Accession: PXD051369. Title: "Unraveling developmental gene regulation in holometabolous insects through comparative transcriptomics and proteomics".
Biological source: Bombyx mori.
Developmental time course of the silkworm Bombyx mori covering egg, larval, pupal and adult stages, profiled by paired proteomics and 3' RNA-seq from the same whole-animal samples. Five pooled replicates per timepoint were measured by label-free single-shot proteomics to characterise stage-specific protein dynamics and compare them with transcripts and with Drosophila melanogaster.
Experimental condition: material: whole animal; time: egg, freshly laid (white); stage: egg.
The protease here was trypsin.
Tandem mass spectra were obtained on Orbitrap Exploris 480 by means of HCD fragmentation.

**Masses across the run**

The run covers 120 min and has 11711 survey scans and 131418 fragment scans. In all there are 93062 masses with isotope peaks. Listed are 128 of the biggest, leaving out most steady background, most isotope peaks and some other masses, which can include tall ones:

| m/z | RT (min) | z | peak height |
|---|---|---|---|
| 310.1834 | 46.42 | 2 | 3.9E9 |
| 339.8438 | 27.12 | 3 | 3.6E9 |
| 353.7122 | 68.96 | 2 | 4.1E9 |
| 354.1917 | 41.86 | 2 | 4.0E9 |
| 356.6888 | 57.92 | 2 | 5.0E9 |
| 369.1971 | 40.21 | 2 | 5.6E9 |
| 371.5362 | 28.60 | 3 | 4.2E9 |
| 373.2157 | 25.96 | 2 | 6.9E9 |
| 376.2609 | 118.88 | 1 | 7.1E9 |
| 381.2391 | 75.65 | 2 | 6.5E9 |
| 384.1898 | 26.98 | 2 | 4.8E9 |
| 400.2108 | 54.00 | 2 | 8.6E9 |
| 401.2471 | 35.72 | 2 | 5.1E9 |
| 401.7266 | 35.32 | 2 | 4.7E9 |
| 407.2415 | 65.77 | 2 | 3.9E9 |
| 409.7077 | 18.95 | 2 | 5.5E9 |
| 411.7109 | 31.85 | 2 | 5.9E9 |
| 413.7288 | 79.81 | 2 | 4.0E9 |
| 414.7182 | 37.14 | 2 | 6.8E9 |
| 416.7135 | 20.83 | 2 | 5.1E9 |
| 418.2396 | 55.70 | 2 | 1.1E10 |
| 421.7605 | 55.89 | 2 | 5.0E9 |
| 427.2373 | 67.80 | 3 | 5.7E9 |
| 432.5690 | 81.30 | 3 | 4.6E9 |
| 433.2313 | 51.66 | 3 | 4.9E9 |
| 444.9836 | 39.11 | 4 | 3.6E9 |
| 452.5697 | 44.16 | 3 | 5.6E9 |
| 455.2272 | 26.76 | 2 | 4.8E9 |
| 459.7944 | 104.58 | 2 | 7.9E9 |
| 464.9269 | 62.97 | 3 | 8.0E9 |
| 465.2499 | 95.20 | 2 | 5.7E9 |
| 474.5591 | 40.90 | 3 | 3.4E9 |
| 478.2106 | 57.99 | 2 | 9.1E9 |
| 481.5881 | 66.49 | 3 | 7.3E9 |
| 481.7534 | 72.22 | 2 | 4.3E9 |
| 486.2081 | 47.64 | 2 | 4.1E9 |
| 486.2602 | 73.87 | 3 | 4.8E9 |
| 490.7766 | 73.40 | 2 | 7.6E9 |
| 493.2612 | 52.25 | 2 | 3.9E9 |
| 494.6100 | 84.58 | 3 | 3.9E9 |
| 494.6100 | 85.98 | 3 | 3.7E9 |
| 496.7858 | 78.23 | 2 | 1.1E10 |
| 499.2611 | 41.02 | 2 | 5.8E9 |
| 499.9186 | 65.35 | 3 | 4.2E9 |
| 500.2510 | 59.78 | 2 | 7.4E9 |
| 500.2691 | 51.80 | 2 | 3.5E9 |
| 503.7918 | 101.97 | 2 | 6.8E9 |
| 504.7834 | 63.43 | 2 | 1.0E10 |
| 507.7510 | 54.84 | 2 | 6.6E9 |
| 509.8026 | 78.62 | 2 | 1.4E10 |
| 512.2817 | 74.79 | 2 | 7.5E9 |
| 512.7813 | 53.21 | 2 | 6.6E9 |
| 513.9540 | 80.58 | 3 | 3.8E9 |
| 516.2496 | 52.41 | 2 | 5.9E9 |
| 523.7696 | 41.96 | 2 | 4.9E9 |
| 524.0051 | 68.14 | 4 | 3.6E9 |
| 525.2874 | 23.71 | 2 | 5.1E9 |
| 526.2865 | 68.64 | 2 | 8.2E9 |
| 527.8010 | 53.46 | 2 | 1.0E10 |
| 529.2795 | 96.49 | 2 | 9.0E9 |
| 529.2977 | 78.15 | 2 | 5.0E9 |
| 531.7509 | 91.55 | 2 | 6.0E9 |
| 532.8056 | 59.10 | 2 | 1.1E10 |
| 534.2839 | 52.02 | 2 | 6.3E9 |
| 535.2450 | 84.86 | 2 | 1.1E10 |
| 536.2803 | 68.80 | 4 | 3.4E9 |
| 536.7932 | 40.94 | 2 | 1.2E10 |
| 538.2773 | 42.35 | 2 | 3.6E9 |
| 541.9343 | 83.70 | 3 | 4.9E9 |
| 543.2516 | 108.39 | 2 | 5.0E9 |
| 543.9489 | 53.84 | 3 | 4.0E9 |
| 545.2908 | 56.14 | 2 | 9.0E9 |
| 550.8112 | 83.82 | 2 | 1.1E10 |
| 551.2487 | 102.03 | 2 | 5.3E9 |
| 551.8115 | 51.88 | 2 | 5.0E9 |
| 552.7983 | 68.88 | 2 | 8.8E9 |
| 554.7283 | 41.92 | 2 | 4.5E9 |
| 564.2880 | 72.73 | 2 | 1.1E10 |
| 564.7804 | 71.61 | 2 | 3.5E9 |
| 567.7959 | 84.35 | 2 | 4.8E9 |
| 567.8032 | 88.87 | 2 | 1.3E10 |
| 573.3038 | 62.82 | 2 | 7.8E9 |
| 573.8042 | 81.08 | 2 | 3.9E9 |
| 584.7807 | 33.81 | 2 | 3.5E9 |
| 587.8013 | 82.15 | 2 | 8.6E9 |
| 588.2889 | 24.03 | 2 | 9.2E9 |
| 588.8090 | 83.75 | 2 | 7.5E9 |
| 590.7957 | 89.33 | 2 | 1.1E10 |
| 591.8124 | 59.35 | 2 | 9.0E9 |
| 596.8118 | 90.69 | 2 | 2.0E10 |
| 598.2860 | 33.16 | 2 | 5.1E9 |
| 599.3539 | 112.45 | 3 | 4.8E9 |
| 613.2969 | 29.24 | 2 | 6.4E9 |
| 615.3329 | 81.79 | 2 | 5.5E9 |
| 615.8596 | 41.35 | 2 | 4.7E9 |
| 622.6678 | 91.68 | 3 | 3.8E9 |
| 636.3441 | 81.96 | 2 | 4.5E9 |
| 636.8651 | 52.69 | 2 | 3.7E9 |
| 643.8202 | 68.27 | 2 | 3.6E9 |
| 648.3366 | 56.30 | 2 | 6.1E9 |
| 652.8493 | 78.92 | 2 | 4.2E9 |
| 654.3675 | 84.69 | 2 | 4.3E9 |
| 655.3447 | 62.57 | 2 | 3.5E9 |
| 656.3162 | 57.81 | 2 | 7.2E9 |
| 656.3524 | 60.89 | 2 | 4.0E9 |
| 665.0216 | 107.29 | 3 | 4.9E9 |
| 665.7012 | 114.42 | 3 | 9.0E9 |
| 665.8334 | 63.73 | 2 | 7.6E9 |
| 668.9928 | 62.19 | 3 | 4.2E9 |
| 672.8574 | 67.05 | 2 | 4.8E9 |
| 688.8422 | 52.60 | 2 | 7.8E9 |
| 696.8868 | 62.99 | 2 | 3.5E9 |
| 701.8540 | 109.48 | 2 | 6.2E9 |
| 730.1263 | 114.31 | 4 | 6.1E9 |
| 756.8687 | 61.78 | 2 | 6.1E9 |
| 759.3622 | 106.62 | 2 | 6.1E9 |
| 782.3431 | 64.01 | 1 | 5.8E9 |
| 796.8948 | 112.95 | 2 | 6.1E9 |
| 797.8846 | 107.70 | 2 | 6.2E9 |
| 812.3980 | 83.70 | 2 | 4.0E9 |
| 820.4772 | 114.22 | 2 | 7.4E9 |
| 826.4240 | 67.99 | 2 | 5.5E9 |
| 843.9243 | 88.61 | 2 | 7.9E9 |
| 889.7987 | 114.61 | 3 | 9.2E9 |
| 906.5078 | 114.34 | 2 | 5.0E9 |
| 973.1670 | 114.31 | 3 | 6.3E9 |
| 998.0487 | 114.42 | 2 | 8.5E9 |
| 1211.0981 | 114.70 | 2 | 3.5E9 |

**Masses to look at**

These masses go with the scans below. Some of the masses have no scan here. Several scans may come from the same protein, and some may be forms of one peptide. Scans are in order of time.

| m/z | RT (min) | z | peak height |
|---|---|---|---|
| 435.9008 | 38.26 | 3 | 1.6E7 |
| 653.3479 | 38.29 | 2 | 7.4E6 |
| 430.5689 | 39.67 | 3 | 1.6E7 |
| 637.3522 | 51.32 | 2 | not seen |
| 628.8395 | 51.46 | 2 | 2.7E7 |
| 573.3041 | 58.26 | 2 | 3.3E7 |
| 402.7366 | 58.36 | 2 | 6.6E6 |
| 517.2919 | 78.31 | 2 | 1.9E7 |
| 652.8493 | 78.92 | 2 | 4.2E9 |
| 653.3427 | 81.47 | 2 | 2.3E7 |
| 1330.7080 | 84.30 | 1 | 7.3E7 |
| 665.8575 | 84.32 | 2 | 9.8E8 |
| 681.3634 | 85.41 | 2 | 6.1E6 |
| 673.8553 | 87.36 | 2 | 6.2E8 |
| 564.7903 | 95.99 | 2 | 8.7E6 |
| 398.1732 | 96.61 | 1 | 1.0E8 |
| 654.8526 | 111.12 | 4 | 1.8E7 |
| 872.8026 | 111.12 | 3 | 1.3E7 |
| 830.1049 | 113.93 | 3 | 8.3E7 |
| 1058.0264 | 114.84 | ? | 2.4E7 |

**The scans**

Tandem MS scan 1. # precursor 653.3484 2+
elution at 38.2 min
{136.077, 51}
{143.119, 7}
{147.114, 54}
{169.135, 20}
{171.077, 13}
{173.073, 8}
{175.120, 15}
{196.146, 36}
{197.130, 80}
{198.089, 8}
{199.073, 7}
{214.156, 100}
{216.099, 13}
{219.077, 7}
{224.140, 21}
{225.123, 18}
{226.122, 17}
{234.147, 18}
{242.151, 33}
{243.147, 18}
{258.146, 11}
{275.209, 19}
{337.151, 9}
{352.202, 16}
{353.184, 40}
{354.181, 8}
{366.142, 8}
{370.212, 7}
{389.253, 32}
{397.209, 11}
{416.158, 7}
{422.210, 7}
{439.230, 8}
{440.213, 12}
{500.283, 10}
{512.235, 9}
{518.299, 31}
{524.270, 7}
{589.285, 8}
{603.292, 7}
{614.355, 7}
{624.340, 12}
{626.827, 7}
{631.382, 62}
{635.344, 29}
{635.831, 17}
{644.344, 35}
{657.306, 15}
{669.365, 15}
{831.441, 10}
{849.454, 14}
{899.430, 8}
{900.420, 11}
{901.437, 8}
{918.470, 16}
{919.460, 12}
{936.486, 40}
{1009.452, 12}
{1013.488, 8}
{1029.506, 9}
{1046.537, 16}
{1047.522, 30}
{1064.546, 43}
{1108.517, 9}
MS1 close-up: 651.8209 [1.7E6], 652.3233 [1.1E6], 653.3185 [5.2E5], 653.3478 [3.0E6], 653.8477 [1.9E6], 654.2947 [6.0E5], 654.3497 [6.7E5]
Interpretation: QIQSW(+31.99)IENKK (strong, 90%)
Source protein: Vitellogenin (VG, Q27309)
Ion assignments: 147.114: y1, 198.089: int QS-H2O, 214.156: a2, 216.099: int QS, 224.140: b2-H2O, 225.123: b2-NH3, 242.151: b2, 243.147: int NK, 275.209: y2, 352.202: b3-H2O, 353.184: b3-NH3, 370.212: b3, 389.253: y3, 439.230: b4-H2O, 440.213: b4-NH3, 500.283: y4-H2O, 518.299: y4, 614.355: y5-NH3, 631.382: y5, 644.344: p-H2O++, 657.306: b5-H2O, 831.441: y6-H2O, 849.454: y6, 899.430: b7-H2O, 900.420: b7-NH3, 918.470: y7-H2O, 919.460: y7-NH3, 936.486: y7, 1046.537: y8-H2O, 1047.522: y8-NH3, 1064.546: y8

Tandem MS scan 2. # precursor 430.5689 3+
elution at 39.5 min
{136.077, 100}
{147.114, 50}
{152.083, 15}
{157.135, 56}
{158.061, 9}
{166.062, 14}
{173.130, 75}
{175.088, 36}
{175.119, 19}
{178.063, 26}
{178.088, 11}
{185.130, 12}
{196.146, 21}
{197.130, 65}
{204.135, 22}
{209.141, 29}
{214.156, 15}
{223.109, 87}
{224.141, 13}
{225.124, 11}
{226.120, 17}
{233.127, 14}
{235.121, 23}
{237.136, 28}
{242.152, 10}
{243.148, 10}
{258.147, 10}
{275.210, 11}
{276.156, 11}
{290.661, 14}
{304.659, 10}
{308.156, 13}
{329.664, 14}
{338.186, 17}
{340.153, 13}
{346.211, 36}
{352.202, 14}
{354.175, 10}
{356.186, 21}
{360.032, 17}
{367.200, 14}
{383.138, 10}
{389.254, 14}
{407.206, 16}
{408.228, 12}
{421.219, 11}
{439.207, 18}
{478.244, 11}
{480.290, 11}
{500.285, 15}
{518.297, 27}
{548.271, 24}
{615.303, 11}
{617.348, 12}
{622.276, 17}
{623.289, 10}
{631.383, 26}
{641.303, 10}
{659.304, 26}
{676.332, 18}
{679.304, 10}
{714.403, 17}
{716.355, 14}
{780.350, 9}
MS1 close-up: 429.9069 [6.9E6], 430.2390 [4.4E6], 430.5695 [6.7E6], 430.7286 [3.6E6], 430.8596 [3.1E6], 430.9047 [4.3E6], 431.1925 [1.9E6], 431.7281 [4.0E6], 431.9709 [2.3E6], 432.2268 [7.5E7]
Compared with scan 1, the neutral mass is about 16.00 Da lighter. Recurring here: scan 1's b2, y1, y2, y3, y4 and y5.
Interpretation: QIQSW(+15.99)IENKK (moderate, 75%)
Source protein: Vitellogenin (VG, Q27309), if the peptide is right
Ion assignments: 147.114: y1, 214.156: a2, 224.141: b2-H2O, 225.124: b2-NH3, 242.152: b2, 275.210: y2, 352.202: b3-H2O, 389.254: y3, 408.228: y6-H2O++, 500.285: y4-H2O, 518.297: y4, 631.383: y5, 641.303: b5-H2O

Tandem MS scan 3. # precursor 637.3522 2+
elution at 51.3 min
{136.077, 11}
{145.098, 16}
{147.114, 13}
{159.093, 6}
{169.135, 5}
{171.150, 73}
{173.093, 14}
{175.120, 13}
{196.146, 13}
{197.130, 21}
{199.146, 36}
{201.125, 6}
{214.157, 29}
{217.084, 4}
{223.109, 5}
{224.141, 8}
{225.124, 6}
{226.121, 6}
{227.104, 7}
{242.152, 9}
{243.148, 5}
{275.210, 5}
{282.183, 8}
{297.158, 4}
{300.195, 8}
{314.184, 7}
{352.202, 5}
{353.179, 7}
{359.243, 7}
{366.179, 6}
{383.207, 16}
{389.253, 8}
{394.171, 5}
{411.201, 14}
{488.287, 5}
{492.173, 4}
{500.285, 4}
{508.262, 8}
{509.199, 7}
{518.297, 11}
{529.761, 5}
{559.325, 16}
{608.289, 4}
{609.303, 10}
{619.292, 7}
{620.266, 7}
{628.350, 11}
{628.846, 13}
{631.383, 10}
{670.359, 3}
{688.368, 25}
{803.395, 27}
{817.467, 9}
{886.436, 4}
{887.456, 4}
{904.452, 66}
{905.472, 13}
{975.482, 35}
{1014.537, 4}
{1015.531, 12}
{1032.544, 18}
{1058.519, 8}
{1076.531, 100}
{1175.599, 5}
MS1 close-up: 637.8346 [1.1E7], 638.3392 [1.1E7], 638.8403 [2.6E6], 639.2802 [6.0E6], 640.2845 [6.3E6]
Compared with scan 1, the neutral mass is about 31.99 Da lighter. The peaks in common include scan 1's b2, y1, y2, y3, y4 and y5. Shifted by that mass: that scan's y6 to 817.467.
Interpretation: QIQSWIENKK (very strong, 99%)
Source protein: Vitellogenin (VG, Q27309)
Ion assignments: 147.114: y1, 159.093: imm(W), 214.157: a2, 224.141: b2-H2O, 225.124: b2-NH3, 242.152: b2, 275.210: y2, 352.202: b3-H2O, 389.253: y3, 500.285: y4-H2O, 508.262: y8-NH3++, 518.297: y4, 628.350: p-H2O++, 628.846: p-NH3++, 631.383: y5, 817.467: y6, 1014.537: y8-H2O, 1015.531: y8-NH3
Likely also present: VVTATDEAELAR, charge 2, m/z 637.84; its peaks: 175.120: y1, 199.146: b2, 300.195: b3, 359.243: y3, 488.287: y4, 559.325: y5, 688.368: y6, 803.395: y7, 975.482: y9, 1076.531: y10, 1175.599: y11

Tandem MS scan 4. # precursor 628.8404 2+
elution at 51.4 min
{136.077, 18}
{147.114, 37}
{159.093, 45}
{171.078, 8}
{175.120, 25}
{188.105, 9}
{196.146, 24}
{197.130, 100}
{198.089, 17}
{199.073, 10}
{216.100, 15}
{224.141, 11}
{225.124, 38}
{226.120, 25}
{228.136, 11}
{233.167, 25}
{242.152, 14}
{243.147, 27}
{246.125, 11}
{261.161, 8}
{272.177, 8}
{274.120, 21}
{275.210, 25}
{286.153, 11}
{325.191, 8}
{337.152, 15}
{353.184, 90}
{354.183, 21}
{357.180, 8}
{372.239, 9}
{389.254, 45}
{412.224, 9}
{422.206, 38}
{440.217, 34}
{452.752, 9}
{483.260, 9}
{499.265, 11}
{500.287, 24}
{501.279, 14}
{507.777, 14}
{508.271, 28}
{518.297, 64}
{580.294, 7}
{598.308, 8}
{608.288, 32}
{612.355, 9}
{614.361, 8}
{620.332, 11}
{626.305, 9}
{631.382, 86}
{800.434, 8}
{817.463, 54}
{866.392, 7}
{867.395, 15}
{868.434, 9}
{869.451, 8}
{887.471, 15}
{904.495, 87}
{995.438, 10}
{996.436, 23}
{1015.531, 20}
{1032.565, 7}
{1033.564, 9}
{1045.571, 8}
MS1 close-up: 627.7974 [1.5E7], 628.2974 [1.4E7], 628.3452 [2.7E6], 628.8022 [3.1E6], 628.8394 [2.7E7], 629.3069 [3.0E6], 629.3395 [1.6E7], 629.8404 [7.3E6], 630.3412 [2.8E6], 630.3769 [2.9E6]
Against scan 3, this peptide measures about 17.02 Da lighter. Recurring here: that scan's y1, y2, y3, y4, y5 and y6. Shifted by that mass: that scan's b2 to 225.124.
Interpretation: (-17.03)-QIQSWIENKK (very strong, 99%)
Source protein: Vitellogenin (VG, Q27309)
Ion assignments: 147.114: y1, 159.093: imm(W), 188.105: int QS-CO, 197.130: a2, 198.089: int QS-H2O, 216.100: int QS, 225.124: b2, 242.152: int IQ, 243.147: int NK, 246.125: int SW-CO, 274.120: int SW, 275.210: y2, 325.191: a3, 353.184: b3, 357.180: int IEN, 389.254: y3, 412.224: a4, 422.206: b4-H2O, 440.217: b4, 452.752: y7++, 500.287: y4-H2O, 507.777: y8-H2O++, 508.271: y8-NH3++, 518.297: y4, 608.288: b5-H2O, 614.361: y5-NH3, 620.332: p-NH3++, 631.382: y5, 800.434: y6-NH3, 817.463: y6, 868.434: b7, 887.471: y7-NH3, 904.495: y7, 1015.531: y8-NH3, 1032.565: y8, 1033.564: y8 isotope

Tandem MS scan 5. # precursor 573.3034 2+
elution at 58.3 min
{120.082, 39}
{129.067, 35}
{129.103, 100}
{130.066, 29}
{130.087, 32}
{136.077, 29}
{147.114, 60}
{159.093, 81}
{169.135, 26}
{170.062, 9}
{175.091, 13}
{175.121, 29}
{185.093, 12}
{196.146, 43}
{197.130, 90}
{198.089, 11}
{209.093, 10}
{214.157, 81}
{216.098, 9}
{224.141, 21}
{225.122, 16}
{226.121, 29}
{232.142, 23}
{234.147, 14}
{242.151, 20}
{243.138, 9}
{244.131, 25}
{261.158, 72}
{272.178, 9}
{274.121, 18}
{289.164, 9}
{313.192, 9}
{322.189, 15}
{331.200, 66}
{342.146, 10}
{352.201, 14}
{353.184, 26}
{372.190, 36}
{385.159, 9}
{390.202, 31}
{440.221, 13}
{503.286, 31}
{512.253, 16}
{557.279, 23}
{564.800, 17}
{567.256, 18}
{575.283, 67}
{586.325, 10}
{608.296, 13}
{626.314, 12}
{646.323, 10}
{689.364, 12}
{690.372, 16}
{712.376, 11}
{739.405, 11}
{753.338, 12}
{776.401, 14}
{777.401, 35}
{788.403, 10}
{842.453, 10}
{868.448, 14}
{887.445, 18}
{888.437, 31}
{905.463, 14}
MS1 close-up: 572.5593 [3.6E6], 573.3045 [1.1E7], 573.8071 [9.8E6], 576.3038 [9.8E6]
Relative to scan 3, the neutral mass is about 128.10 Da lighter. The peaks in common include scan 3's b2 and y1. Moved by the same mass: that scan's y3 to 261.158 (y2 here), y4 to 390.202 (y3 here), y5 to 503.286 (y4 here), y6 to 689.364 (y5 here).
Interpretation: QIQSWIENK (very strong, 99%)
Source protein: Vitellogenin (VG, Q27309)
Ion assignments: 129.103: y1-H2O, 130.087: y1-NH3, 147.114: y1, 159.093: imm(W), 214.157: a2, 224.141: b2-H2O, 225.122: b2-NH3, 242.151: b2, 244.131: y2-NH3, 261.158: y2, 352.201: b3-H2O, 353.184: b3-NH3, 372.190: y3-H2O, 390.202: y3, 440.221: b4-NH3, 503.286: y4, 689.364: y5, 776.401: y6

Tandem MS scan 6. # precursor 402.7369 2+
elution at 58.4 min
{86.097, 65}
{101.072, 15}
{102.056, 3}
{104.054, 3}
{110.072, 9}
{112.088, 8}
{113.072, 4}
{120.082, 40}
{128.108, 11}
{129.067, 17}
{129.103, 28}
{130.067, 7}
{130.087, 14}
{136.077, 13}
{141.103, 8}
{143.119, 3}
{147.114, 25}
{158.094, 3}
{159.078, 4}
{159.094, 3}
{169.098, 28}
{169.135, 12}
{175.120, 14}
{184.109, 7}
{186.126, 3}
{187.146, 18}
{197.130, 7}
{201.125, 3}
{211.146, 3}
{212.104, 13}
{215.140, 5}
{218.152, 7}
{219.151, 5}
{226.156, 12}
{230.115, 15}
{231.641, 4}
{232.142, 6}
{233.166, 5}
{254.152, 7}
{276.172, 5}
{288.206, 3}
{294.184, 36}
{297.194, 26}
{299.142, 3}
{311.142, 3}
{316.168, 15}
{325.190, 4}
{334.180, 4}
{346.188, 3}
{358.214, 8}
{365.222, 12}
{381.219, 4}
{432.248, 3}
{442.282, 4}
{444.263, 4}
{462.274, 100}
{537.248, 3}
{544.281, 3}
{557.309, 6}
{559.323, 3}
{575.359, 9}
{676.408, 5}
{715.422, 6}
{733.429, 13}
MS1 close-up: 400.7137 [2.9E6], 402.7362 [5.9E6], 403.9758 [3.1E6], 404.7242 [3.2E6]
Interpretation: AGTLPAFK (very strong, 99%)
Source protein: Vitellogenin (VG, Q27309)
Ion assignments: 86.097: imm(L/I), 101.072: a2, 120.082: imm(F), 129.067: b2, 129.103: y1-H2O, 130.087: y1-NH3, 141.103: int PA-CO, 147.114: y1, 159.078: int GT, 169.098: int PA, 187.146: int TL-CO, 197.130: int TL-H2O, 211.146: int LP, 212.104: b3-H2O, 215.140: int TL, 230.115: b3, 231.641: y4++, 276.172: y2-H2O, 294.184: y2, 316.168: int PAF, 325.190: b4-H2O, 358.214: y7-H2O++, 365.222: y3, 444.263: y4-H2O, 462.274: y4, 575.359: y5, 676.408: y6, 715.422: y7-H2O, 733.429: y7

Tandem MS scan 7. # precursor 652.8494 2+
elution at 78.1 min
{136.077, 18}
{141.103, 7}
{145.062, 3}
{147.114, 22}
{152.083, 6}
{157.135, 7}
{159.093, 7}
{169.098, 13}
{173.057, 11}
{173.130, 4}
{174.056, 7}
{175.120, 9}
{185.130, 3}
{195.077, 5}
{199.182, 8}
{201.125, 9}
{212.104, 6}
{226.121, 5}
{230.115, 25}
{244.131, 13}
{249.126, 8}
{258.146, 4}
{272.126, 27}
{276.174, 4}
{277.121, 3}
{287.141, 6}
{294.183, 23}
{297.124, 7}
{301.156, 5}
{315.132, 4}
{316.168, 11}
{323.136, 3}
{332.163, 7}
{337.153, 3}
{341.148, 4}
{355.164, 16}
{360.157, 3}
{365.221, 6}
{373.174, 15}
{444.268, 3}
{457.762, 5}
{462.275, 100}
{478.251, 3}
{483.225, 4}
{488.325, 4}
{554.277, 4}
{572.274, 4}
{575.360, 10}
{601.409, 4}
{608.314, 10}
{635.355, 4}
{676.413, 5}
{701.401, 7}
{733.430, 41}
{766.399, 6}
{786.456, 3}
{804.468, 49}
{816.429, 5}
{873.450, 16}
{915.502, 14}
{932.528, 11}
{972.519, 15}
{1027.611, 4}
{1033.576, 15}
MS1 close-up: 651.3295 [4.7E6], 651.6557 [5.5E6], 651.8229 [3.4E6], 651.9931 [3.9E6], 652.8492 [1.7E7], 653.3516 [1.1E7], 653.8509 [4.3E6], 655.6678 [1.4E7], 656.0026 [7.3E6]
Relative to scan 6, this peptide measures about 500.22 Da heavier. Shared peaks include that scan's y1, y2, y3, y4, y5, y6 and y7.
Interpretation: DGVTQAGTLPAFK (very strong, 99%)
Source protein: Vitellogenin (VG, Q27309)
Ion assignments: 141.103: int PA-CO, 145.062: a2, 147.114: y1, 169.098: int PA, 173.057: b2, 173.130: int VT-CO, 201.125: int VT, 212.104: int TQ-H2O, 230.115: int TQ, 244.131: a3, 258.146: int GVT, 272.126: b3, 276.174: y2-H2O, 294.183: y2, 301.156: int TQA, 316.168: int PAF, 355.164: b4-H2O, 365.221: y3, 373.174: b4, 457.762: y9-H2O++, 462.275: y4, 483.225: b5-H2O, 572.274: b6, 575.360: y5, 676.413: y6, 733.430: y7, 786.456: y8-H2O, 804.468: y8, 915.502: y9-NH3, 932.528: y9, 1033.576: y10

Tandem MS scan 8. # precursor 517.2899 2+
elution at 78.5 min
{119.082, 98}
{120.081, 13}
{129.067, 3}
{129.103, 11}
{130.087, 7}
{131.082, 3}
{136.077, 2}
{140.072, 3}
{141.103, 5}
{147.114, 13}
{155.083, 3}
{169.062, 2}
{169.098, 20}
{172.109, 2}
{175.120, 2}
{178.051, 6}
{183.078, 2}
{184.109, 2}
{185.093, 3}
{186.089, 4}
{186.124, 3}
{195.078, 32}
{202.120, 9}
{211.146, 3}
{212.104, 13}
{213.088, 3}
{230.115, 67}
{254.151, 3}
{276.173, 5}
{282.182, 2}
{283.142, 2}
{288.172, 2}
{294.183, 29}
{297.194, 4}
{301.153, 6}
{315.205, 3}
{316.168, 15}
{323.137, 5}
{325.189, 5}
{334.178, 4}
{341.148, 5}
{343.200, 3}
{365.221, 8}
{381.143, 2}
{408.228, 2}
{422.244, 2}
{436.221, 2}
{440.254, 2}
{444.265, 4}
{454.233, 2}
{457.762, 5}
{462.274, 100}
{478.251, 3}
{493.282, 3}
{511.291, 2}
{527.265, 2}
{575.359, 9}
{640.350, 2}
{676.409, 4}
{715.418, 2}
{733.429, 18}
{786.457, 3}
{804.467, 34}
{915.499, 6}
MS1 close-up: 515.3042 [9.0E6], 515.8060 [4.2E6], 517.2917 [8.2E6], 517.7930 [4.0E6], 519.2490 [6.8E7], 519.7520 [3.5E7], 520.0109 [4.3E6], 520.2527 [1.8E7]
Compared with scan 6, this peptide measures about 229.11 Da heavier. The peaks in common include scan 6's y1, y2, y3, y4, y5, y6 and y7.
Interpretation: TQAGTLPAFK (very strong, 99%)
Source protein: Vitellogenin (VG, Q27309)
Ion assignments: 120.081: imm(F), 129.067: int AG, 129.103: y1-H2O, 130.087: y1-NH3, 141.103: int PA-CO, 147.114: y1, 169.098: int PA, 202.120: a2, 211.146: int LP, 212.104: b2-H2O, 213.088: b2-NH3, 230.115: b2, 276.173: y2-H2O, 282.182: int LPA, 283.142: b3-H2O, 294.183: y2, 301.153: b3, 316.168: int PAF, 341.148: b4-NH3, 343.200: int AGTL, 365.221: y3, 444.265: y4-H2O, 457.762: y9-H2O++, 462.274: y4, 575.359: y5, 676.409: y6, 715.418: y7-H2O, 733.429: y7, 786.457: y8-H2O, 804.467: y8, 915.499: y9-NH3

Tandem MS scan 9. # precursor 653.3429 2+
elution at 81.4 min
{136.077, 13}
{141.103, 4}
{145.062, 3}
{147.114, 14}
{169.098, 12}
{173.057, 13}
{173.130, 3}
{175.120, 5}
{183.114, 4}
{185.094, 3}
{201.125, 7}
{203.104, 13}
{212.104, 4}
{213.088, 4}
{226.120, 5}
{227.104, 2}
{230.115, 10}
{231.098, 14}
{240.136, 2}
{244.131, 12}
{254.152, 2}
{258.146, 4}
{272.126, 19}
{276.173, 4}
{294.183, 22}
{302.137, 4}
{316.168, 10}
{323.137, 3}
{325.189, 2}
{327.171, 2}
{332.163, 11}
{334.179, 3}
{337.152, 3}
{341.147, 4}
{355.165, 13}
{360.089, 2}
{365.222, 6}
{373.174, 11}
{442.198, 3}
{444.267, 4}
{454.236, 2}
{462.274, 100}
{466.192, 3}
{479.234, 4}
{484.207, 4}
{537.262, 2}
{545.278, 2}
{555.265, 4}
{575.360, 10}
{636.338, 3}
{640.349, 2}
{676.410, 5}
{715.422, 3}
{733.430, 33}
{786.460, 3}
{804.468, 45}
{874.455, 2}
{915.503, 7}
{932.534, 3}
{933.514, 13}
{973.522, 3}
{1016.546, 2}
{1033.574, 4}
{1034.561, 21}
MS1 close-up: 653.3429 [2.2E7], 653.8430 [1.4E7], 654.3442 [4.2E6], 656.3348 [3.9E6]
Relative to scan 7, the neutral mass is about 0.99 Da heavier. Shared peaks include that scan's y1, y2, y3, y4, y5, y6, y7 and y8. Shifted by that mass: that scan's y9 to 933.514, y10 to 1034.561.
Interpretation: DGVTQ(+0.98)AGTLPAFK (very strong, 99%)
Source protein: Vitellogenin (VG, Q27309)
Ion assignments: 141.103: int PA-CO, 145.062: a2, 147.114: y1, 169.098: int PA, 173.057: b2, 173.130: int VT-CO, 183.114: int VT-H2O, 201.125: int VT, 203.104: int TQ(+0.98)-CO, 212.104: int AGT-H2O, 213.088: int TQ(+0.98)-H2O, 230.115: int AGT, 231.098: int TQ(+0.98), 240.136: int GVT-H2O, 244.131: a3, 258.146: int GVT, 272.126: b3, 276.173: y2-H2O, 294.183: y2, 302.137: int TQ(+0.98)A, 316.168: int PAF, 355.165: b4-H2O, 365.222: y3, 373.174: b4, 444.267: y4-H2O, 462.274: y4, 484.207: b5-H2O, 575.360: y5, 676.410: y6, 715.422: y7-H2O, 733.430: y7, 786.460: y8-H2O, 804.468: y8, 915.503: y9-H2O, 933.514: y9, 1016.546: y10-H2O, 1034.561: y10

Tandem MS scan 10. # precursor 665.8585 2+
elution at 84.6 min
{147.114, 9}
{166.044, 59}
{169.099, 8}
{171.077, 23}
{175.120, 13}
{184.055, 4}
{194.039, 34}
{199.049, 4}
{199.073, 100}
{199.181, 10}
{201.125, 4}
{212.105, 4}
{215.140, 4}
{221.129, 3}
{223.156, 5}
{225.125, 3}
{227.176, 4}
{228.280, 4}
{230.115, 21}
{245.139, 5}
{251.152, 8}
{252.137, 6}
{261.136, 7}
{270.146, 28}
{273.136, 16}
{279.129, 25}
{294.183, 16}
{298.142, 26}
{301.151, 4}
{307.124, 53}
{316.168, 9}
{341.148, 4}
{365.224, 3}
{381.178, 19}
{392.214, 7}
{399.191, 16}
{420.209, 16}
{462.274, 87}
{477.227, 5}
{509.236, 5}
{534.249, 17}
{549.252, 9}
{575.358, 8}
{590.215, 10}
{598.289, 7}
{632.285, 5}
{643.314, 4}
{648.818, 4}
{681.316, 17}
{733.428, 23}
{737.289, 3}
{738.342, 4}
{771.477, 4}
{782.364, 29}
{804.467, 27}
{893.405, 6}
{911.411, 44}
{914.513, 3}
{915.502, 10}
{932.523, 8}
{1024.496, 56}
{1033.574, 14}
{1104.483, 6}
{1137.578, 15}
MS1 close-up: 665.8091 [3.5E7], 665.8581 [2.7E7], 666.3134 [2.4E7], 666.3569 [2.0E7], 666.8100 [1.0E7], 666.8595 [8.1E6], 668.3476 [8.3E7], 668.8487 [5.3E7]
Compared with scan 7, this peptide measures about 26.02 Da heavier. Recurring here: scan 7's y2, y3, y4, y5, y7, y8, y9 and y10. Moved by the same mass: scan 7's b2 to 199.073, b3 to 298.142, b4 to 399.191, b6 to 598.289.
Interpretation: (+26.02)-DGVTQAGTLPAFK (strong, 85%)
Source protein: Vitellogenin (VG, Q27309)
Ion assignments: 147.114: y1, 169.099: int PA, 171.077: a2, 199.073: b2, 201.125: int VT, 212.105: int TQ-H2O, 215.140: int TL, 230.115: int TQ, 270.146: a3, 294.183: y2, 298.142: b3, 301.151: int TQA, 316.168: int PAF, 365.224: y3, 381.178: b4-H2O, 399.191: b4, 462.274: y4, 509.236: b5-H2O, 575.358: y5, 598.289: b6, 733.428: y7, 738.342: b8-H2O, 804.467: y8, 914.513: y9-H2O, 915.502: y9-NH3, 932.523: y9, 1033.574: y10

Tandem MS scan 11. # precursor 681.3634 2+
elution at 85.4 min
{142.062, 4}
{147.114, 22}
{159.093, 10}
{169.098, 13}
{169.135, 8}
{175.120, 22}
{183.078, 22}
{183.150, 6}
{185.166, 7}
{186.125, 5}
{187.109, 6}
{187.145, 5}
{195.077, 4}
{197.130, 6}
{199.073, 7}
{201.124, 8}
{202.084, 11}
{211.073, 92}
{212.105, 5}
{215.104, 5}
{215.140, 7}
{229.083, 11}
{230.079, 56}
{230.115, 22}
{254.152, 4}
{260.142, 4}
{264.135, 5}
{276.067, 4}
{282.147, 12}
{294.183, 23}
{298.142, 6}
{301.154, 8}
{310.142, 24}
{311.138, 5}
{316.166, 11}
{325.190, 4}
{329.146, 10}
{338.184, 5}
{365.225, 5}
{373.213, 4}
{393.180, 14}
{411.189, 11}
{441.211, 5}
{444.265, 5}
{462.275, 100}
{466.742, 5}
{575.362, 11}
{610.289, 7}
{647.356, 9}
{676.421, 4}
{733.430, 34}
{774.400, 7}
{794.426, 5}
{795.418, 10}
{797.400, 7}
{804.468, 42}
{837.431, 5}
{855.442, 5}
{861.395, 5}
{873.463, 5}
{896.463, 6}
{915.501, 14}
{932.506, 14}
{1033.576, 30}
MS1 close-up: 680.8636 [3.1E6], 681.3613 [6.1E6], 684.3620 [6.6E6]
Interpretation: (+57.02)-DGVTQAGTLPAFK (weak, 50%); alternatively D(+57.02)GVTQAGTLPAFK (very weak, 25%)
Source protein: Vitellogenin (VG, Q27309), if the peptide is right
Ion assignments (top candidate): 147.114: y1, 169.098: int PA, 187.145: int TL-CO, 197.130: int TL-H2O, 201.124: int VT, 202.084: a2, 212.105: int TQ-H2O, 215.140: int TL, 230.079: b2, 230.115: int TQ, 294.183: y2, 301.154: a3, 311.138: b3-H2O, 316.166: int PAF, 329.146: b3, 365.225: y3, 444.265: y4-H2O, 462.275: y4, 575.362: y5, 733.430: y7, 804.468: y8, 915.501: y9-NH3, 1033.576: y10

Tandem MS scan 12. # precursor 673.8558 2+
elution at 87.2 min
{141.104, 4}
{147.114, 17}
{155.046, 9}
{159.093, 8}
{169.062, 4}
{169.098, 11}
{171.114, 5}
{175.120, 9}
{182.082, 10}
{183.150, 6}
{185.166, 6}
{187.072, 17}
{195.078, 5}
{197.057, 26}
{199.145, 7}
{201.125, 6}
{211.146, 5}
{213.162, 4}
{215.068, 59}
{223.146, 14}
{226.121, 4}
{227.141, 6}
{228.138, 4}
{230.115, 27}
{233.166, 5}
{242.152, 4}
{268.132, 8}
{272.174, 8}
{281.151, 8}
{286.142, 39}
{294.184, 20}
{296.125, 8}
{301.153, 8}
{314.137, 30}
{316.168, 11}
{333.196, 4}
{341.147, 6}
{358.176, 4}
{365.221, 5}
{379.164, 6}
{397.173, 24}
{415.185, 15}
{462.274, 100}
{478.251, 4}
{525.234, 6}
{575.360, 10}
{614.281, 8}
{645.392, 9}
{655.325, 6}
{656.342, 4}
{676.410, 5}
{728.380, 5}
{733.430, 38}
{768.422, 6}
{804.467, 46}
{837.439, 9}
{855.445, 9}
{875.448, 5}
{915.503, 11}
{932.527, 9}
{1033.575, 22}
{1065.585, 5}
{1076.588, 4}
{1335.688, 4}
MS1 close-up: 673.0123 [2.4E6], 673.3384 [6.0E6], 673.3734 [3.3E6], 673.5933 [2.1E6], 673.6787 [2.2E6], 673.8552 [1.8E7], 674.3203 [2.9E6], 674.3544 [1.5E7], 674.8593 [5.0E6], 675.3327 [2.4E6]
Compared with scan 7, the neutral mass is about 42.01 Da heavier. The peaks in common include that scan's y3, y4, y5, y6, y7, y8, y9 and y10. Shifted by that mass: that scan's b2 to 215.068, b3 to 314.137, b4 to 415.185, b6 to 614.281.
Interpretation: (+42.01)-DGVTQAGTLPAFK (moderate, 80%)
Source protein: Vitellogenin (VG, Q27309), if the peptide is right
Ion assignments: 141.104: int PA-CO, 147.114: y1, 169.098: int PA, 183.150: int LP-CO, 187.072: a2, 197.057: b2-H2O, 201.125: int VT, 211.146: int LP, 215.068: b2, 230.115: int TQ, 286.142: a3, 294.184: y2, 296.125: b3-H2O, 301.153: int TQA, 314.137: b3, 316.168: int PAF, 358.176: int TQAG, 365.221: y3, 397.173: b4-H2O, 415.185: b4, 462.274: y4, 525.234: b5-H2O, 575.360: y5, 614.281: b6, 676.410: y6, 733.430: y7, 804.467: y8, 915.503: y9-NH3, 932.527: y9, 1033.575: y10

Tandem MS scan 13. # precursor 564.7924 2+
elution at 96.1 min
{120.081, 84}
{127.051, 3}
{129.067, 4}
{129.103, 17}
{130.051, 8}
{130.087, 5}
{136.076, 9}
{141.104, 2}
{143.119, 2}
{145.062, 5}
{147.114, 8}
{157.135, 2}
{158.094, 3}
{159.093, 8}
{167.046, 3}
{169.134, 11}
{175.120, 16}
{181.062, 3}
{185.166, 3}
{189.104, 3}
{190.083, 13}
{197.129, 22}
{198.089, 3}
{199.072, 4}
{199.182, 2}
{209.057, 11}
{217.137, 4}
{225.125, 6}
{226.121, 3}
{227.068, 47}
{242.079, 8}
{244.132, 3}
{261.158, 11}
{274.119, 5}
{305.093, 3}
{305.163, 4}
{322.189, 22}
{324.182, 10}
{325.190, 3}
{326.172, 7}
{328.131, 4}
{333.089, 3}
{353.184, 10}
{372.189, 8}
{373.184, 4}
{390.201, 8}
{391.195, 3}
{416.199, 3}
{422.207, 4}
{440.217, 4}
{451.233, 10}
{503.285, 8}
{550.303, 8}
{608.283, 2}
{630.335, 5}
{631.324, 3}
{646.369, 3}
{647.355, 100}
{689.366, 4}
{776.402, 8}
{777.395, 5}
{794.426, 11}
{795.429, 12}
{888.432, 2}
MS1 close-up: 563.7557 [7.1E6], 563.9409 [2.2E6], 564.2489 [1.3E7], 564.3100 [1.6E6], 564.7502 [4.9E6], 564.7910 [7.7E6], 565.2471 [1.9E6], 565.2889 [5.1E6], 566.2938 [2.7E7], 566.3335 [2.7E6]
Against scan 5, this peptide measures about 17.02 Da lighter. Shared peaks include that scan's y1, y2, y3, y4, y5 and y6. Moved by the same mass: scan 5's b2 to 225.125.
Interpretation: (-17.03)-QIQSWIENK (very strong, 99%)
Source protein: Vitellogenin (VG, Q27309)
Ion assignments: 129.103: y1-H2O, 130.087: y1-NH3, 147.114: y1, 159.093: imm(W), 197.129: a2, 225.125: b2, 244.132: y2-NH3, 261.158: y2, 325.190: a3, 353.184: b3, 372.189: y3-H2O, 390.201: y3, 422.207: b4-H2O, 440.217: b4, 503.285: y4, 608.283: b5-H2O, 689.366: y5, 776.402: y6

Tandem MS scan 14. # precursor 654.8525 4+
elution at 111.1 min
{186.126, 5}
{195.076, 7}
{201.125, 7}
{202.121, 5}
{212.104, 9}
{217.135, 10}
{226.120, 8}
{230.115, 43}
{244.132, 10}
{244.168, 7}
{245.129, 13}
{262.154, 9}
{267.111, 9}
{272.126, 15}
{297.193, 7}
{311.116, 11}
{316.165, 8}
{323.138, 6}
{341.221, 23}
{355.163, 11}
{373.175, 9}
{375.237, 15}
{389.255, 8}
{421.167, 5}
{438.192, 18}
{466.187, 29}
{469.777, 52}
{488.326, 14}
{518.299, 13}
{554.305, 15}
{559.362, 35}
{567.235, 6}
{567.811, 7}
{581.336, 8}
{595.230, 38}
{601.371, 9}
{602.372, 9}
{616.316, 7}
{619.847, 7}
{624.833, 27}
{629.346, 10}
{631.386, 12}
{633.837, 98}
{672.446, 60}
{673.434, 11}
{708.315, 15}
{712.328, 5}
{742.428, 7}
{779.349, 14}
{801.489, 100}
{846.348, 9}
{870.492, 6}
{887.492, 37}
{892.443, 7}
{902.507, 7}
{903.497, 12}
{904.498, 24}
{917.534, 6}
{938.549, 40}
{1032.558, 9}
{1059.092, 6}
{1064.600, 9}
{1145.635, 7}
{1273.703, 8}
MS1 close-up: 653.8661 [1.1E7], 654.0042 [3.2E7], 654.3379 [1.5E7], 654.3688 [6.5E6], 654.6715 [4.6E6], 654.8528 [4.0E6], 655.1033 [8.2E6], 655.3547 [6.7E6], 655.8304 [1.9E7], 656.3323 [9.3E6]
Interpretation: DGVTQAGTLPAFK(+57.02)QIQSWIENKK (very weak, 35%)
Source protein: Vitellogenin (VG, Q27309), if the peptide is right
Ion assignments: 244.132: a3, 272.126: b3, 355.163: b4-H2O, 373.175: b4, 389.255: y3, 518.299: y4, 631.386: y5, 712.328: b8-H2O, 887.492: y14++, 904.498: y7, 1032.558: y8, 1145.635: y9, 1273.703: y10

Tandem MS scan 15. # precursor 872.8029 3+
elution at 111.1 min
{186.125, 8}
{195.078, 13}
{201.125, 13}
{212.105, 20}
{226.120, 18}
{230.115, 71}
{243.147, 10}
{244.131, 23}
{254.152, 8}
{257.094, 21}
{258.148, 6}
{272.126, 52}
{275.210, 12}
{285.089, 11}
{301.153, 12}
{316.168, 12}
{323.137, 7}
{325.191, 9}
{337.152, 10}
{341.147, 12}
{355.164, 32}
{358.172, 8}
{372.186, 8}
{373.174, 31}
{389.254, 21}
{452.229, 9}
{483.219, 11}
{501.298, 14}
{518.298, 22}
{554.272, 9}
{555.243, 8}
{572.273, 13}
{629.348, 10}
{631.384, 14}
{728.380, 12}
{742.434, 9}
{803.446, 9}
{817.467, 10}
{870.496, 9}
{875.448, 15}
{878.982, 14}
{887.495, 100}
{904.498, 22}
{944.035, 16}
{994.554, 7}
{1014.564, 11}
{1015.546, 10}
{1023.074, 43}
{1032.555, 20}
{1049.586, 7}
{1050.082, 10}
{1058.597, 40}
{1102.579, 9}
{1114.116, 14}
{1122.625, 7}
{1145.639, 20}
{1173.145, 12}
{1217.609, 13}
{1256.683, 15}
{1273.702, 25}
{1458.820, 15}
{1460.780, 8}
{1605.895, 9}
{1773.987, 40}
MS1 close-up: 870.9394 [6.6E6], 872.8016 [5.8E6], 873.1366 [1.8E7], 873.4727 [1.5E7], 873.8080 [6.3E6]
Compared with scan 7, this peptide measures about 1311.70 Da heavier. Shared peaks include that scan's b3, b4 and b6. Shifted by that mass: that scan's y1 to 1458.820 (y11 here), y2 to 1605.895 (y12 here), y4 to 1773.987 (y14 here).
Interpretation: DGVTQAGTLPAFK(+57.02)QIQSWIENKK (strong, 90%)
Source protein: Vitellogenin (VG, Q27309)
Ion assignments: 201.125: int VT, 212.105: int TQ-H2O, 230.115: int TQ, 243.147: int NK, 244.131: a3, 258.148: int GVT, 272.126: b3, 275.210: y2, 301.153: int TQA, 316.168: int PAF, 355.164: b4-H2O, 373.174: b4, 389.254: y3, 483.219: b5-H2O, 518.298: y4, 555.243: b6-NH3, 572.273: b6, 629.348: int PAFK(+57.02)Q, 631.384: y5, 742.434: int PAFK(+57.02)QI, 803.446: y12++, 817.467: y6, 878.982: y14-NH3++, 887.495: y14++, 904.498: y7, 944.035: y15++, 994.554: y16++, 1014.564: y17-NH3++, 1023.074: y17++, 1032.555: y8, 1049.586: y18-H2O++, 1050.082: y18-NH3++, 1058.597: y18++, 1114.116: y19-NH3++, 1122.625: y19++, 1145.639: y9, 1173.145: y20++, 1256.683: y10-NH3, 1273.702: y10, 1458.820: y11, 1605.895: y12, 1773.987: y14

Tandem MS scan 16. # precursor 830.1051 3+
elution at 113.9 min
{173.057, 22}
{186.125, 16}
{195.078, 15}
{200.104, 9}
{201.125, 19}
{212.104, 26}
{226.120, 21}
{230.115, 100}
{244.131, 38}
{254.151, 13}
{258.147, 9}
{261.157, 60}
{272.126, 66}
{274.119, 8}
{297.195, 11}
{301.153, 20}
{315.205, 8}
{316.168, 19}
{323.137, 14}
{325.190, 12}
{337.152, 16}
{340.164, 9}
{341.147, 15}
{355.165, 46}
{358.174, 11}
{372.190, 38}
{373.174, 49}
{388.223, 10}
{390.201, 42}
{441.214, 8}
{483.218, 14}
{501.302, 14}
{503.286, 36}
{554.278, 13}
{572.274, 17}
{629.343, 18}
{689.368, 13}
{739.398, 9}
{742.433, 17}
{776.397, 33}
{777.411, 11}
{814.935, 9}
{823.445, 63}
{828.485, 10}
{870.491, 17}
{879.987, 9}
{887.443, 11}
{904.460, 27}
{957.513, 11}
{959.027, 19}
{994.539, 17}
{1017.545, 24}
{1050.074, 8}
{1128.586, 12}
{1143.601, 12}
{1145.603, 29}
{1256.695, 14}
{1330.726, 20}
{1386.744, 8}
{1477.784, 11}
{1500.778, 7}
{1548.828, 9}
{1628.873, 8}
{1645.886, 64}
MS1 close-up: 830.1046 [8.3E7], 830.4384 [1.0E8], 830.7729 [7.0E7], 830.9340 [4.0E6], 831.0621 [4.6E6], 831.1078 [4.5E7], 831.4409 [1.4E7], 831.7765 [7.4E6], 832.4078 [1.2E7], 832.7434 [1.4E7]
Relative to scan 15, this peptide measures about 128.09 Da lighter. Recurring here: that scan's b3, b4 and b6. Shifted by that mass: scan 15's y3 to 261.157 (y2 here), y4 to 390.201 (y3 here), y5 to 503.286 (y4 here), y6 to 689.368 (y5 here), y7 to 776.397 (y6 here).
Interpretation: DGVTQAGTLPAFK(+57.02)QIQSWIENK (strong, 90%)
Source protein: Vitellogenin (VG, Q27309)
Ion assignments: 173.057: b2, 200.104: int QA, 201.125: int VT, 212.104: int TQ-H2O, 230.115: int TQ, 244.131: a3, 258.147: int GVT, 261.157: y2, 272.126: b3, 274.119: int SW, 301.153: int TQA, 316.168: int PAF, 355.165: b4-H2O, 358.174: int TQAG, 372.190: y3-H2O, 373.174: b4, 390.201: y3, 483.218: b5-H2O, 503.286: y4, 572.274: b6, 629.343: int PAFK(+57.02)Q, 689.368: y5, 739.398: y11++, 742.433: int PAFK(+57.02)QI, 776.397: y6, 814.935: y13-NH3++, 823.445: y13++, 879.987: y14++, 904.460: y7, 959.027: y16++, 994.539: y17++, 1017.545: y8, 1128.586: y9-NH3, 1145.603: y9, 1330.726: y10, 1477.784: y11, 1548.828: y12, 1628.873: y13-NH3, 1645.886: y13

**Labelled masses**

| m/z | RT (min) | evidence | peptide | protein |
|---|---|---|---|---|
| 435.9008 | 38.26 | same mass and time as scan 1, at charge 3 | QIQSW(+31.99)IENKK | VG |
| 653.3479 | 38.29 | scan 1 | QIQSW(+31.99)IENKK | VG |
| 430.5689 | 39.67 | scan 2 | QIQSW(+15.99)IENKK (uncertain) | VG, if the peptide is right |
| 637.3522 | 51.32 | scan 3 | QIQSWIENKK | VG |
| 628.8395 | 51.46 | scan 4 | (-17.03)-QIQSWIENKK | VG |
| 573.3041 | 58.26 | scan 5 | QIQSWIENK | VG |
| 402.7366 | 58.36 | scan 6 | AGTLPAFK | VG |
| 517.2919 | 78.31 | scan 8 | TQAGTLPAFK | VG |
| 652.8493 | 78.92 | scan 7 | DGVTQAGTLPAFK | VG |
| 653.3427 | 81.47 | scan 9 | DGVTQ(+0.98)AGTLPAFK | VG |
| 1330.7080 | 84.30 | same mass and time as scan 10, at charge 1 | (+26.02)-DGVTQAGTLPAFK | VG |
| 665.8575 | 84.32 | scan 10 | (+26.02)-DGVTQAGTLPAFK | VG |
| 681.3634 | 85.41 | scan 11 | (+57.02)-DGVTQAGTLPAFK (only a guess) | VG, if the peptide is right |
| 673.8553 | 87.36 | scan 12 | (+42.01)-DGVTQAGTLPAFK (uncertain) | VG, if the peptide is right |
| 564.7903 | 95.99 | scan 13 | (-17.03)-QIQSWIENK | VG |
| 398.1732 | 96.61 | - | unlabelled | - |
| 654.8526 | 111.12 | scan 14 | DGVTQAGTLPAFK(+57.02)QIQSWIENKK (only a guess) | VG, if the peptide is right |
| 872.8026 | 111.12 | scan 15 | DGVTQAGTLPAFK(+57.02)QIQSWIENKK | VG |
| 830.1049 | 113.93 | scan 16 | DGVTQAGTLPAFK(+57.02)QIQSWIENK | VG |
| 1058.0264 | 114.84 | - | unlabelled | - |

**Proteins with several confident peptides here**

- Scans 1, 3, 4, 5, 6, 7, 8, 9, 10, 13, 15 and 16: 7 peptides of Vitellogenin (VG, Q27309). These scans cover residues 503-525 of its 1782 residues. Scans 2, 11, 12 and 14 may belong here too.